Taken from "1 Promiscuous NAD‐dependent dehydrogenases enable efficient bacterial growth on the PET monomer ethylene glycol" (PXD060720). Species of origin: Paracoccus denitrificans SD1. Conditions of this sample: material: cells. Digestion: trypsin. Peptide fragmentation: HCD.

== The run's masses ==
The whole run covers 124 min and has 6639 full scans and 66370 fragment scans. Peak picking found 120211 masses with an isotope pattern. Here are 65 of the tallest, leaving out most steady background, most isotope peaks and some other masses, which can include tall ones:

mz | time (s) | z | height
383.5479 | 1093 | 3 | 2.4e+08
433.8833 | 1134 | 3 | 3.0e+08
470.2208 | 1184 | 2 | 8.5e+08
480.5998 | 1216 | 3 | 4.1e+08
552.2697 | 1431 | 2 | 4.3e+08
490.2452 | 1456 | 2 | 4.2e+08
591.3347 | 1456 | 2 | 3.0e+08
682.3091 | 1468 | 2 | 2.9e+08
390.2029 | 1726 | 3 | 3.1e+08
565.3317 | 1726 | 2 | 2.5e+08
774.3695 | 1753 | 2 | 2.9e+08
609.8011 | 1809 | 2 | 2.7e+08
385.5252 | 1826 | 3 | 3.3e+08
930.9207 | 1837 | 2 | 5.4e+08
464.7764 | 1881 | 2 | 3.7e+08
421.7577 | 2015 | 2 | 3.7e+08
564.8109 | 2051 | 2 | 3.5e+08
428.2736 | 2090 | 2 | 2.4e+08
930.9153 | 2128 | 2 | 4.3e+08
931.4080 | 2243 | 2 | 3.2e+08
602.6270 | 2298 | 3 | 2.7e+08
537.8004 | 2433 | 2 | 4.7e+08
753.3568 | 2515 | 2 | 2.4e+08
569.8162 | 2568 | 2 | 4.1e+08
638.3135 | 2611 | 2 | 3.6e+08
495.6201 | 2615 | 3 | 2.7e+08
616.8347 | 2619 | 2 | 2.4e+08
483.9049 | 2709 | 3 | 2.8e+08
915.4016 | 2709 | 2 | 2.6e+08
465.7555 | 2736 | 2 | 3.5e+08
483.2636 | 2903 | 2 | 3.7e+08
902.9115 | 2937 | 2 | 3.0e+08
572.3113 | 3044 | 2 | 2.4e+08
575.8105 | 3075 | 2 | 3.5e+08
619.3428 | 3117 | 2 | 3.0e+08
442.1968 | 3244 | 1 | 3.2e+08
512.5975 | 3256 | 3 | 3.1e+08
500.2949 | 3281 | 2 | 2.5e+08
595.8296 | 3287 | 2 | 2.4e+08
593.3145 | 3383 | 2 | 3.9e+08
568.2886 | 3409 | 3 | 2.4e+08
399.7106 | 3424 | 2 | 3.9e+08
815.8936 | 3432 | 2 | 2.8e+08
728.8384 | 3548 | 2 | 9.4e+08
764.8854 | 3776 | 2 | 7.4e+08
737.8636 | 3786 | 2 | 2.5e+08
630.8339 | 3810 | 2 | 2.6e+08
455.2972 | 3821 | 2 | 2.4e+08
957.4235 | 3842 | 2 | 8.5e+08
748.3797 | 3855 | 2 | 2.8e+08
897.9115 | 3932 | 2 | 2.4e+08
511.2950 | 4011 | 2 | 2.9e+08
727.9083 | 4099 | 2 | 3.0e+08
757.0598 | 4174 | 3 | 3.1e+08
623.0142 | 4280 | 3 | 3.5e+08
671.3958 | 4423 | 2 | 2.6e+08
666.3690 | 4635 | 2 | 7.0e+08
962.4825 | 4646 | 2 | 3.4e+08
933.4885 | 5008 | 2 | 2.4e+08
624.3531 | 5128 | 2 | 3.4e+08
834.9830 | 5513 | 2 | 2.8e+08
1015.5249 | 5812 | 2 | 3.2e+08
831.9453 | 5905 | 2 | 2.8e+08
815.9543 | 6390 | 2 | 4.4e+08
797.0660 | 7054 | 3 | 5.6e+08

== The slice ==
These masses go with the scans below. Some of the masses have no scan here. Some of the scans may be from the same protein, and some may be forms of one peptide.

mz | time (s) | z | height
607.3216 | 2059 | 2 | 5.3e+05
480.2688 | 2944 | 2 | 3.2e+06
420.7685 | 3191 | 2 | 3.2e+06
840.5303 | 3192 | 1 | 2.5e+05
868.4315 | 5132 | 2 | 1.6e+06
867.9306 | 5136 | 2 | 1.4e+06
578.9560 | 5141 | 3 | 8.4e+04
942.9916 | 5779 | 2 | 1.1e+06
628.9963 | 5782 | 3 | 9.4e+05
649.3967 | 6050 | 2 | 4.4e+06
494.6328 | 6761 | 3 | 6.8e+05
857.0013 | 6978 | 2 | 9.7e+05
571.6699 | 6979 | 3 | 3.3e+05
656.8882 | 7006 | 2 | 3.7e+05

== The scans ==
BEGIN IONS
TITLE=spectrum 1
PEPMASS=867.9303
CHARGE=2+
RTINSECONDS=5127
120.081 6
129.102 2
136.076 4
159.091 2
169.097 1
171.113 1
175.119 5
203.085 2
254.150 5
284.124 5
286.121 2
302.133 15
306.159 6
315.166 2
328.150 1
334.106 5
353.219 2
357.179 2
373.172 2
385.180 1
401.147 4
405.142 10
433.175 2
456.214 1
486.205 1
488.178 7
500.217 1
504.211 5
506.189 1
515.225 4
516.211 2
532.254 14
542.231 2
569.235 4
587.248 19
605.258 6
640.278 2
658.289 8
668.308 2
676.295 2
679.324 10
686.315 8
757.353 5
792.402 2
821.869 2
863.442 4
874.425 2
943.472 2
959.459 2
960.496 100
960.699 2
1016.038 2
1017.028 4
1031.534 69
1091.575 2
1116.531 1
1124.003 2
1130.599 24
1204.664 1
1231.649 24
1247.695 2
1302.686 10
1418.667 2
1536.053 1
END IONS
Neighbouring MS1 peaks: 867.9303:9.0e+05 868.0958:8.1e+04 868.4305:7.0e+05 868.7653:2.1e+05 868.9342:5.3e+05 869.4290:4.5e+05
Fragment matches:
y1+	175.12
y2+	306.16
y4+	532.25
y5+	679.32
y6+	792.40
y7+	863.44
y8+	960.50
y9+	1031.53
y10+	1130.60
y11+	1231.65
y12+	1302.69
b3+	302.13
b4+	433.18
b5+	504.21
b6+	605.26
y4-NH3+	515.23
b2-H2O+	169.10
b3-H2O+	284.12
b5-H2O+	486.21
b6-H2O+	587.25
b7-H2O+	686.32
b8-H2O+	757.35
int. VA	171.11
int. MA	203.09
int. SDM	334.11
int. APAL	353.22
int. SDMA	405.14
Imm-F	120.08
Ranked matches:
* VSDMATVAPALFPEMR (confidence 0.99)
Source protein: TRAP C4-dicarboxylate transport system permease DctM subunit (Pden_4816, A1BBI3)

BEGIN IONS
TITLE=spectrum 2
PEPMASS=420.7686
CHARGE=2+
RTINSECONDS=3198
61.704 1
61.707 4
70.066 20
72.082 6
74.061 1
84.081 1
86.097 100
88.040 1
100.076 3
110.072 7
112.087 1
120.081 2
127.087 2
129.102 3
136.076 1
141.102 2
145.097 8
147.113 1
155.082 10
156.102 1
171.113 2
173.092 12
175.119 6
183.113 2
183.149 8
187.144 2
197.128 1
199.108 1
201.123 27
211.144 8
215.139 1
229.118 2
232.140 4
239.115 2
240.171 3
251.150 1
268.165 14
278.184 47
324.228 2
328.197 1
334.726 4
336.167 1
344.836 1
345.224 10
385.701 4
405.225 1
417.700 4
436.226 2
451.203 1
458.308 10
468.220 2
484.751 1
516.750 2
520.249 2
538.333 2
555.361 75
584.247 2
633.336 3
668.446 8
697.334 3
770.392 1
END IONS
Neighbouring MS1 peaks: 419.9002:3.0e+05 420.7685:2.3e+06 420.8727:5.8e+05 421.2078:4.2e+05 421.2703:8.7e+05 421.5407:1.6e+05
Fragment matches:
y1+	175.12
y2+	232.14
y3+	345.22
y4+	458.31
y5+	555.36
y5++	278.18
y6+	668.45
y6++	334.73
b2+	173.09
y3-NH3+	328.20
y5-NH3+	538.33
b2-H2O+	155.08
b3-H2O+	268.17
a2+	145.10
int. IG	171.11
int. LP-CO	183.15
int. TL-CO	187.14
int. TL-H2O	197.13
int. LP	211.14
int. TL	215.14
int. LPL	324.23
Imm-P	70.07
Imm-T	74.06
Imm-L/I	86.10
Imm-R-NH3	112.09
Ranked matches:
* ATLPLIGR (confidence 0.99)
Source protein: TRAP C4-dicarboxylate transport system permease DctM subunit (Pden_4816, A1BBI3)

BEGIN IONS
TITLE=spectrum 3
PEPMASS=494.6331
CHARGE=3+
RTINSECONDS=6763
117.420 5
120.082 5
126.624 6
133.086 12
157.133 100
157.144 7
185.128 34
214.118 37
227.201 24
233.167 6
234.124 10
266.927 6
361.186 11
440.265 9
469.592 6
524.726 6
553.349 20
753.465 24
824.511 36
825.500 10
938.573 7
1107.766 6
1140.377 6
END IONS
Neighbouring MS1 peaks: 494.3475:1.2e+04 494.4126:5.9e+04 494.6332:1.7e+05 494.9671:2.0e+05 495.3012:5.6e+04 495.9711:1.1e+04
Fragment matches:
y4+	440.27
y5+	553.35
y7+	753.47
y8+	824.51
b2+	185.13
a2+	157.13
int. VN	214.12
int. VNF	361.19
Imm-F	120.08
Ranked matches:
* AIVNFLASLLGHVK (confidence 0.90)
Source protein: TRAP C4-dicarboxylate transport system permease DctM subunit (Pden_4816, A1BBI3)

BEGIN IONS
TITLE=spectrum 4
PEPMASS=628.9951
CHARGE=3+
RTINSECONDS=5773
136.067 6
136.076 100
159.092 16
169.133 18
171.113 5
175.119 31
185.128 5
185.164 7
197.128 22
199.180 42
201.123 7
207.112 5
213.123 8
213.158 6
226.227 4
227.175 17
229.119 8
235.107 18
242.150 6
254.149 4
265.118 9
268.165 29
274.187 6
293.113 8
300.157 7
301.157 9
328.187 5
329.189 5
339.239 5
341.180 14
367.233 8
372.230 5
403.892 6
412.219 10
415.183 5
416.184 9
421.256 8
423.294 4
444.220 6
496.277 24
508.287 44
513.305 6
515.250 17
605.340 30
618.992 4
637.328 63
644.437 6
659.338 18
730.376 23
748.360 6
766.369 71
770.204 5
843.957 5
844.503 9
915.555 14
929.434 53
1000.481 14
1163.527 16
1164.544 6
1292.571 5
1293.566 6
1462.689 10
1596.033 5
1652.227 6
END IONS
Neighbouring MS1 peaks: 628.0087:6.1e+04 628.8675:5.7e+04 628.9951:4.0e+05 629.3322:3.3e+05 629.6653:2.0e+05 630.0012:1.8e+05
Fragment matches:
y1+	175.12
y2+	274.19
y3+	421.26
y4+	508.29
y5+	637.33
y6+	766.37
y7+	929.43
y8+	1000.48
y9+	1163.53
y10+	1292.57
y12+	1462.69
b2+	227.18
b4+	423.29
y6-H2O+	748.36
a2+	199.18
int. PV-CO	169.13
int. VA	171.11
int. PV	197.13
int. VE-CO	201.12
int. YA-CO	207.11
int. VE	229.12
int. YA	235.11
int. EY-CO	265.12
int. PVA	268.17
int. EY	293.11
int. AVE	300.16
int. PVAV	367.23
int. PVAVE	496.28
int. PVAVEY	659.34
Imm-Y	136.08
y10+ M+1	1293.57
Ranked matches:
* LLPVAVEYAYEESFVR (confidence 0.99)
Source protein: TRAP C4-dicarboxylate transport system permease DctM subunit (Pden_4816, A1BBI3)

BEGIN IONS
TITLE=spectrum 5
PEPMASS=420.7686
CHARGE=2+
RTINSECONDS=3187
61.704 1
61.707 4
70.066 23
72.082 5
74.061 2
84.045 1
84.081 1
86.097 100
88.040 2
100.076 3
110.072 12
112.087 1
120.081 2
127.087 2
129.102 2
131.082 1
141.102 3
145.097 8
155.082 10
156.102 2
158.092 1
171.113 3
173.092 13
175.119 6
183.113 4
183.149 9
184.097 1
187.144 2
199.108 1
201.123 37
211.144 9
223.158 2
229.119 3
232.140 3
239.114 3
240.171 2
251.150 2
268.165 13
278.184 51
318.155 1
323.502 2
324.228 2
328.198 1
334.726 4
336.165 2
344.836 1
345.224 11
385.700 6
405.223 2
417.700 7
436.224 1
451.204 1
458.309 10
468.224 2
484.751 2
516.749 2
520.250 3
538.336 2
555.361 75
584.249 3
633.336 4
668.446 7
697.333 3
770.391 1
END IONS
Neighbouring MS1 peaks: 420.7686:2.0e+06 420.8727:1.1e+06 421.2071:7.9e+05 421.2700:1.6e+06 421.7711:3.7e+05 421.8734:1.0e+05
Same precursor as scan 2 and at about the same time. Recurring here: scan 2's y1+, y2+, y3+, y4+, y5+, y5++, y6+ and y6++.
Fragment matches:
y1+	175.12
y2+	232.14
y3+	345.22
y4+	458.31
y5+	555.36
y5++	278.18
y6+	668.45
y6++	334.73
b2+	173.09
y1-NH3+	158.09
y3-NH3+	328.20
y5-NH3+	538.34
b2-H2O+	155.08
b3-H2O+	268.17
a2+	145.10
int. IG	171.11
int. LP-CO	183.15
int. LP	211.14
int. LPL	324.23
Imm-P	70.07
Imm-T	74.06
Imm-L/I	86.10
Imm-R-NH3	112.09
Ranked matches:
* ATLPLIGR (confidence 0.99)
Source protein: TRAP C4-dicarboxylate transport system permease DctM subunit (Pden_4816, A1BBI3)

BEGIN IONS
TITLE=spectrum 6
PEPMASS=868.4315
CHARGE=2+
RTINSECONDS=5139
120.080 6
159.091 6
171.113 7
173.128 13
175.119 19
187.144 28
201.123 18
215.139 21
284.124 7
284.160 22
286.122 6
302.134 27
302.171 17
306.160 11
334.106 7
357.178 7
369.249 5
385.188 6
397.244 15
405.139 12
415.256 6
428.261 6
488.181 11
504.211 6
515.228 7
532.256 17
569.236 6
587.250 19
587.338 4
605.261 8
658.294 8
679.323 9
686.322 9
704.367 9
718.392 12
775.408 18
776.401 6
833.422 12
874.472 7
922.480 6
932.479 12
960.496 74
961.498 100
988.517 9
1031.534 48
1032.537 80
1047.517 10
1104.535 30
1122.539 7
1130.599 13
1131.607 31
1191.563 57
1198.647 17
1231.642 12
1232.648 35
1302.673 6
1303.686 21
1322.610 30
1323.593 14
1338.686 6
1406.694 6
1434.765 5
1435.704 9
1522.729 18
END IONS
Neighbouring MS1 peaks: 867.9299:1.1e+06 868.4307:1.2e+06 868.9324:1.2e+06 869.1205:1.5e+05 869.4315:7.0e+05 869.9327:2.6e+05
Fragment matches:
y1+	175.12
y2+	306.16
y4+	532.26
y5+	679.32
y8+	960.50
y9+	1031.53
y10+	1130.60
y11+	1231.64
b3+	302.13
b5+	504.21
b6+	605.26
y4-NH3+	515.23
b3-H2O+	284.12
b6-H2O+	587.25
b7-H2O+	686.32
int. SDM	334.11
Imm-F	120.08
y8+ M+1	961.50
y9+ M+1	1032.54
y10+ M+1	1131.61
y11+ M+1	1232.65
Ranked matches:
* VSDMATVAPALFPEMR isolated at M+1 (confidence 0.99)
Source protein: TRAP C4-dicarboxylate transport system permease DctM subunit (Pden_4816, A1BBI3)

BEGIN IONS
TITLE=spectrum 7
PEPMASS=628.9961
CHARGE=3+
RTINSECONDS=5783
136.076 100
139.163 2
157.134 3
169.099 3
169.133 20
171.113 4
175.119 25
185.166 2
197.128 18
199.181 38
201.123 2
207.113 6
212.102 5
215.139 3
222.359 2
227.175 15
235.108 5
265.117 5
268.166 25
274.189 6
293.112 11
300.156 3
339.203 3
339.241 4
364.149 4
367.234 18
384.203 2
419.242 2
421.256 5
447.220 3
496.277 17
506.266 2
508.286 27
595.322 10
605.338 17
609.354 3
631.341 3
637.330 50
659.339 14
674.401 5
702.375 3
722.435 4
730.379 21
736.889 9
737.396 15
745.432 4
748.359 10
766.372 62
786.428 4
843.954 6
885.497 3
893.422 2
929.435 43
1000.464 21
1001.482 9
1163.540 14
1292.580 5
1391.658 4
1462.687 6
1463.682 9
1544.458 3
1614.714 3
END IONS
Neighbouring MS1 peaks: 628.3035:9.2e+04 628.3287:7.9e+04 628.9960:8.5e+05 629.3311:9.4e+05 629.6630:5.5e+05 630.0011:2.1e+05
The same precursor as scan 4 and at about the same time. Shared peaks include scan 4's y4+, y5+, y6+, y7+, y8+, y9+, y10+ and y12+.
Fragment matches:
y1+	175.12
y2+	274.19
y3+	421.26
y4+	508.29
y5+	637.33
y6+	766.37
y7+	929.44
y8+	1000.46
y9+	1163.54
y10+	1292.58
y11+	1391.66
y12+	1462.69
b2+	227.18
b7+	722.44
b8+	885.50
y6-H2O+	748.36
a2+	199.18
int. PV-CO	169.13
int. VA	171.11
int. PV	197.13
int. YA-CO	207.11
int. YA	235.11
int. EY-CO	265.12
int. PVA	268.17
int. EY	293.11
int. AVE	300.16
int. EYA	364.15
int. PVAV	367.23
int. PVAVE	496.28
int. PVAVEY	659.34
Imm-Y	136.08
y12+ M+1	1463.68
Ranked matches:
* LLPVAVEYAYEESFVR (confidence 0.99)
Source protein: TRAP C4-dicarboxylate transport system permease DctM subunit (Pden_4816, A1BBI3)

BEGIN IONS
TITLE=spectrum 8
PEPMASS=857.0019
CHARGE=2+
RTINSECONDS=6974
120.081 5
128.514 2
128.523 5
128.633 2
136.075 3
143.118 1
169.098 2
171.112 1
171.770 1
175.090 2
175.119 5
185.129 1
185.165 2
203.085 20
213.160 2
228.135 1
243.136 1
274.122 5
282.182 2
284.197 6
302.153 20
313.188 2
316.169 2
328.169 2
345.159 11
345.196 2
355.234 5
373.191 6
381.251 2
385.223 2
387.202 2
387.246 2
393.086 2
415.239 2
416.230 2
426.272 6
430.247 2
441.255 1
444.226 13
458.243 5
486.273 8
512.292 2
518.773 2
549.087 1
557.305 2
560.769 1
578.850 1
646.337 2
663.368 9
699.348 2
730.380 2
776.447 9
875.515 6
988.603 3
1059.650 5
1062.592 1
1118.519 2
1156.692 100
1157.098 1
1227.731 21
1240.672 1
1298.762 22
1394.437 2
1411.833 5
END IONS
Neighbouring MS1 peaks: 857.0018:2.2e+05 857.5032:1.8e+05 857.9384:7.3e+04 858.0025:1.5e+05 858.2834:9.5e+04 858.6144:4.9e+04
Fragment matches:
y1+	175.12
y5+	663.37
y6+	776.45
y7+	875.52
y8+	988.60
y9+	1059.65
y10+	1156.69
y10++	578.85
y11+	1227.73
y12+	1298.76
y13+	1411.83
b2+	203.09
b3+	302.15
b4+	415.24
b5+	486.27
b6+	557.31
y5-NH3+	646.34
a2+	175.09
a4+	387.25
int. AV-CO	143.12
int. AP	169.10
int. AV	171.11
int. IA	185.13
int. VI-CO	185.17
int. VI	213.16
int. PAL	282.18
int. AVI	284.20
int. AVIA	355.23
int. PALV	381.25
Imm-F	120.08
Ranked matches:
* MAVIAAPALVLPFMIR (confidence 0.99)
Source protein: TRAP C4-dicarboxylate transport system permease DctM subunit (Pden_4816, A1BBI3)

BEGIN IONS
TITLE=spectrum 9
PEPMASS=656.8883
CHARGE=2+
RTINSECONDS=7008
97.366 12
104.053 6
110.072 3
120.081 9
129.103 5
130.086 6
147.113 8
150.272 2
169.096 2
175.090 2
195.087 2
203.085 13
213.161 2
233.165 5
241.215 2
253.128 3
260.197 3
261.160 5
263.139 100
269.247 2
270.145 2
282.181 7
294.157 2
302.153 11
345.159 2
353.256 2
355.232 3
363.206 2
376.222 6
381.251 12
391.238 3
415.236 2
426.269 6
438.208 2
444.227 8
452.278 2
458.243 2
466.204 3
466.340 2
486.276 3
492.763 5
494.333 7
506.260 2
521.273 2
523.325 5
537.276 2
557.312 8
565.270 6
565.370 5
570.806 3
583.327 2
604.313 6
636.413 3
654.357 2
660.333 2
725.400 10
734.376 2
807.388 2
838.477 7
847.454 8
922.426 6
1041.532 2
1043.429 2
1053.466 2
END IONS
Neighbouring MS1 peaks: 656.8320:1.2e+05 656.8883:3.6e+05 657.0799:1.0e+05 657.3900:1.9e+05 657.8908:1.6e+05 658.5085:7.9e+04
Against scan 8, the neutral mass is about 400.23 Da lighter. Recurring here: scan 8's b2+, b3+, b4+, b5+ and b6+. Shifted by that mass: scan 8's y5+ to 263.14 (y2+ here), y6+ to 376.22 (y3+ here).
Fragment matches:
y2+	263.14
y3+	376.22
b2+	203.09
b3+	302.15
b4+	415.24
b5+	486.28
b6+	557.31
b7+	654.36
b8+	725.40
b9+	838.48
a2+	175.09
int. AP	169.10
int. VI	213.16
int. PAL	282.18
int. AVIA	355.23
int. PALV	381.25
int. PALVL	494.33
Imm-M	104.05
Imm-F	120.08
Ranked matches:
* MAVIAAPALVLPF (confidence 0.99)
Source protein: TRAP C4-dicarboxylate transport system permease DctM subunit (Pden_4816, A1BBI3)

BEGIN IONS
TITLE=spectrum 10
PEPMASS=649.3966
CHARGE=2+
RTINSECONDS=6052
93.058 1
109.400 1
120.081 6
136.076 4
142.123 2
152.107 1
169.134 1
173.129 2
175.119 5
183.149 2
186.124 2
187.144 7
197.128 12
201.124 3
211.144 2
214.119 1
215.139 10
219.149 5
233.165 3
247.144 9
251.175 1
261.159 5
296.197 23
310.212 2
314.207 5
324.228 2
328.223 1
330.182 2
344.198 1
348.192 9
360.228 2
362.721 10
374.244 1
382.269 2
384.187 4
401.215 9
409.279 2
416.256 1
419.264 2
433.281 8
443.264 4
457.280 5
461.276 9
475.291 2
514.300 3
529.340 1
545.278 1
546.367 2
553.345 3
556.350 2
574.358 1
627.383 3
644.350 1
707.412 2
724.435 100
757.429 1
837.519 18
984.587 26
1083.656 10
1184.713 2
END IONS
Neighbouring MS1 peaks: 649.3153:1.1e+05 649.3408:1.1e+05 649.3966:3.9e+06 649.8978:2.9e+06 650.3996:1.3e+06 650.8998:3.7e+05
Fragment matches:
y1+	175.12
y3+	401.22
y4+	514.30
y5+	627.38
y6+	724.44
y6++	362.72
y7+	837.52
y7++	419.26
y8+	984.59
y9+	1083.66
y10+	1184.71
b2+	215.14
b3+	314.21
b4+	461.28
b5+	574.36
y3-NH3+	384.19
y6-NH3+	707.41
b2-H2O+	197.13
b3-H2O+	296.20
b4-H2O+	443.26
b5-H2O+	556.35
a2+	187.14
a4+	433.28
a5+	546.37
int. TV-CO	173.13
int. LP-CO	183.15
int. TV	201.12
int. LP	211.14
int. VF-CO	219.15
int. FL-CO	233.17
int. VF	247.14
int. FL	261.16
int. LPL	324.23
int. TVF-H2O	330.18
int. TVF	348.19
int. VFL	360.23
int. VFLP	457.28
Imm-F	120.08
Ranked matches:
* LTVFLPLLPER (confidence 0.99)
Source protein: TRAP C4-dicarboxylate transport system permease DctM subunit (Pden_4816, A1BBI3)

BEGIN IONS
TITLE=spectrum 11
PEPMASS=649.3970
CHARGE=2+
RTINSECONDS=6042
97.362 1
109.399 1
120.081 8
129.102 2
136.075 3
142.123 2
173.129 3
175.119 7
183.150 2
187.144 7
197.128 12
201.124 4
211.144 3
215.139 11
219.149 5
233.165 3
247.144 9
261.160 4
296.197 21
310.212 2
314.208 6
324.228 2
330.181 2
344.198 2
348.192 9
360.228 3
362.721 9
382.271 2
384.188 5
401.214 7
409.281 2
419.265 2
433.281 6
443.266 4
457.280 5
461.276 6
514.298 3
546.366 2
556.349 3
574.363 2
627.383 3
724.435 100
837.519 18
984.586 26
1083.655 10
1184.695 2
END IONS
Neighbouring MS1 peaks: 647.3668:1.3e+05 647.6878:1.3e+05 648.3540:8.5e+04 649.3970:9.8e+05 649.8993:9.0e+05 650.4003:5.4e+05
Same precursor as scan 10 and at about the same time. The peaks in common include scan 10's y5+, y6+, y6++, y7+, y7++, y8+, y9+ and y10+.
Fragment matches:
y1+	175.12
y3+	401.21
y4+	514.30
y5+	627.38
y6+	724.44
y6++	362.72
y7+	837.52
y7++	419.27
y8+	984.59
y9+	1083.66
y10+	1184.70
b2+	215.14
b3+	314.21
b4+	461.28
b5+	574.36
y3-NH3+	384.19
b2-H2O+	197.13
b3-H2O+	296.20
b4-H2O+	443.27
b5-H2O+	556.35
a2+	187.14
a4+	433.28
a5+	546.37
int. TV-CO	173.13
int. LP-CO	183.15
int. TV	201.12
int. LP	211.14
int. VF-CO	219.15
int. FL-CO	233.17
int. VF	247.14
int. FL	261.16
int. LPL	324.23
int. TVF-H2O	330.18
int. TVF	348.19
int. VFL	360.23
int. VFLP	457.28
Imm-F	120.08
Ranked matches:
* LTVFLPLLPER (confidence 0.99)
Source protein: TRAP C4-dicarboxylate transport system permease DctM subunit (Pden_4816, A1BBI3)

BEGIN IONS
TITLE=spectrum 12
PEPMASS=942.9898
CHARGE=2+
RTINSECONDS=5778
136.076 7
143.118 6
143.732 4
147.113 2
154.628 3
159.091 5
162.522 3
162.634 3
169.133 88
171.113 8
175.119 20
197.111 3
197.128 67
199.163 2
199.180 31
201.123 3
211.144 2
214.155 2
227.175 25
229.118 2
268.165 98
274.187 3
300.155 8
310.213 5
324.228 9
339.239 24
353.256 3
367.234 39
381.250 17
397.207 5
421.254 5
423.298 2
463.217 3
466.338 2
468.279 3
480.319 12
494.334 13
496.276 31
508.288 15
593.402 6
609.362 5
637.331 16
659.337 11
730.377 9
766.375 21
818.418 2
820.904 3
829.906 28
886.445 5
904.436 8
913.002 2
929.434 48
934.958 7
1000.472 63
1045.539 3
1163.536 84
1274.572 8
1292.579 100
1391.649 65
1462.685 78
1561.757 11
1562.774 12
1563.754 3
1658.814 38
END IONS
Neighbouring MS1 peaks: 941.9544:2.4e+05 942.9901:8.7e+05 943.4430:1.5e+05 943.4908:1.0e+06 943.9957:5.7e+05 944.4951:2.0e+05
The same neutral mass as scan 7, at another charge and at about the same time. Shared peaks include scan 7's y5+, y6+, y7+, y8+, y9+, y10+, y11+ and y12+.
Fragment matches:
y1+	175.12
y2+	274.19
y3+	421.25
y4+	508.29
y5+	637.33
y6+	766.38
y7+	929.43
y8+	1000.47
y9+	1163.54
y10+	1292.58
y11+	1391.65
y12+	1462.69
y13+	1561.76
y14+	1658.81
y14++	829.91
y15++	886.45
b2+	227.18
b3+	324.23
b4+	423.30
b5+	494.33
b6+	593.40
y10-H2O+	1274.57
y14-H2O++	820.90
a2+	199.18
a5+	466.34
int. VA-CO	143.12
int. PV-CO	169.13
int. VA	171.11
int. PV	197.13
int. VE-CO	201.12
int. LP	211.14
int. VE	229.12
int. PVA	268.17
int. AVE	300.16
int. LPV	310.21
int. PVAV	367.23
int. LPVA	381.25
int. AVEY	463.22
int. PVAVE	496.28
int. PVAVEY	659.34
Imm-Y	136.08
Ranked matches:
* LLPVAVEYAYEESFVR (confidence 0.99)
Source protein: TRAP C4-dicarboxylate transport system permease DctM subunit (Pden_4816, A1BBI3)

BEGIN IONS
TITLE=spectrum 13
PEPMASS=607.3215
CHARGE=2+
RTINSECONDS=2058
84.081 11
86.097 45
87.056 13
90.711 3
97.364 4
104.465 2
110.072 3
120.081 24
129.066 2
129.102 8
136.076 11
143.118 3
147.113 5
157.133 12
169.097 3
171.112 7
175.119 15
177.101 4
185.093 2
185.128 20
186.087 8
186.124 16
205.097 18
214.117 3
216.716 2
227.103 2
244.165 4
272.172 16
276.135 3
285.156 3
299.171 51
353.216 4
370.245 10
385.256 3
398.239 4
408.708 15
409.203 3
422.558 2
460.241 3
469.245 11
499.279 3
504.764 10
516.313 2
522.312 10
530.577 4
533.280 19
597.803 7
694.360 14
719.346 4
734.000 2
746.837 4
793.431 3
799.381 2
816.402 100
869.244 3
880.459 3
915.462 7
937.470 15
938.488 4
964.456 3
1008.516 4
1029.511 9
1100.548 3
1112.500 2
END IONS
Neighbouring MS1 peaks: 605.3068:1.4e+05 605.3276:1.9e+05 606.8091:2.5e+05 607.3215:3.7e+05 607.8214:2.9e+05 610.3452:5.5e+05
Fragment matches:
y1+	175.12
y4+	533.28
y6+	719.35
y7+	816.40
y7++	408.71
y8+	915.46
y9+	1029.51
y10+	1100.55
b2+	185.13
b3+	299.17
b4+	398.24
y7-NH3+	799.38
a2+	157.13
a4+	370.25
int. PA	169.10
int. AN	186.09
int. NV-CO	186.12
int. NV	214.12
int. ANV	285.16
Imm-L/I	86.10
Imm-N	87.06
Ranked matches:
* IANVPADQVMR (confidence 0.99)
Source protein: TRAP C4-dicarboxylate transport system permease DctM subunit (Pden_4816, A1BBI3)
Likely interfering peptide: FGAGSVGDHLPR (2+), giving b2+ 205.10, y2+ 272.17, b3+ 276.14, y3+ 385.26, y4+ 522.31, y6+ 694.36, y7+ 793.43, y8+ 880.46, y10+ 1008.52

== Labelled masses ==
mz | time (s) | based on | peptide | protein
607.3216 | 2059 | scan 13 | IANVPADQVMR | TRAP C4-dicarboxylate transport system permease DctM subunit (A1BBI3)
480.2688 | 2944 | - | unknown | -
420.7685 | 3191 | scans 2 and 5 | ATLPLIGR | TRAP C4-dicarboxylate transport system permease DctM subunit (A1BBI3)
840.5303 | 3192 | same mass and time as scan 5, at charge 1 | ATLPLIGR | TRAP C4-dicarboxylate transport system permease DctM subunit (A1BBI3)
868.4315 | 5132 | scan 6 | VSDMATVAPALFPEMR isolated at M+1 | TRAP C4-dicarboxylate transport system permease DctM subunit (A1BBI3)
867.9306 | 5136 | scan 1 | VSDMATVAPALFPEMR | TRAP C4-dicarboxylate transport system permease DctM subunit (A1BBI3)
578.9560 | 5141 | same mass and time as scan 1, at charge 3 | VSDMATVAPALFPEMR | TRAP C4-dicarboxylate transport system permease DctM subunit (A1BBI3)
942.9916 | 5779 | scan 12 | LLPVAVEYAYEESFVR | TRAP C4-dicarboxylate transport system permease DctM subunit (A1BBI3)
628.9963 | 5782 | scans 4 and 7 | LLPVAVEYAYEESFVR | TRAP C4-dicarboxylate transport system permease DctM subunit (A1BBI3)
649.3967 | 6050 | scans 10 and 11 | LTVFLPLLPER | TRAP C4-dicarboxylate transport system permease DctM subunit (A1BBI3)
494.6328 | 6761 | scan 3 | AIVNFLASLLGHVK | TRAP C4-dicarboxylate transport system permease DctM subunit (A1BBI3)
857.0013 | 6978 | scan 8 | MAVIAAPALVLPFMIR | TRAP C4-dicarboxylate transport system permease DctM subunit (A1BBI3)
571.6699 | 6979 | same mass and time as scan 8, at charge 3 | MAVIAAPALVLPFMIR | TRAP C4-dicarboxylate transport system permease DctM subunit (A1BBI3)
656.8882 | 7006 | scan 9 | MAVIAAPALVLPF | TRAP C4-dicarboxylate transport system permease DctM subunit (A1BBI3)

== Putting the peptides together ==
- Scans 1, 2, 3, 4, 5, 6, 7, 8, 9, 10, 11, 12 and 13: 8 peptides of TRAP C4-dicarboxylate transport system permease DctM subunit (Pden_4816, A1BBI3). These scans cover residues 93-103, 123-138, 281-294, 316-331, 408-431 and 588-598 of its 625 residues.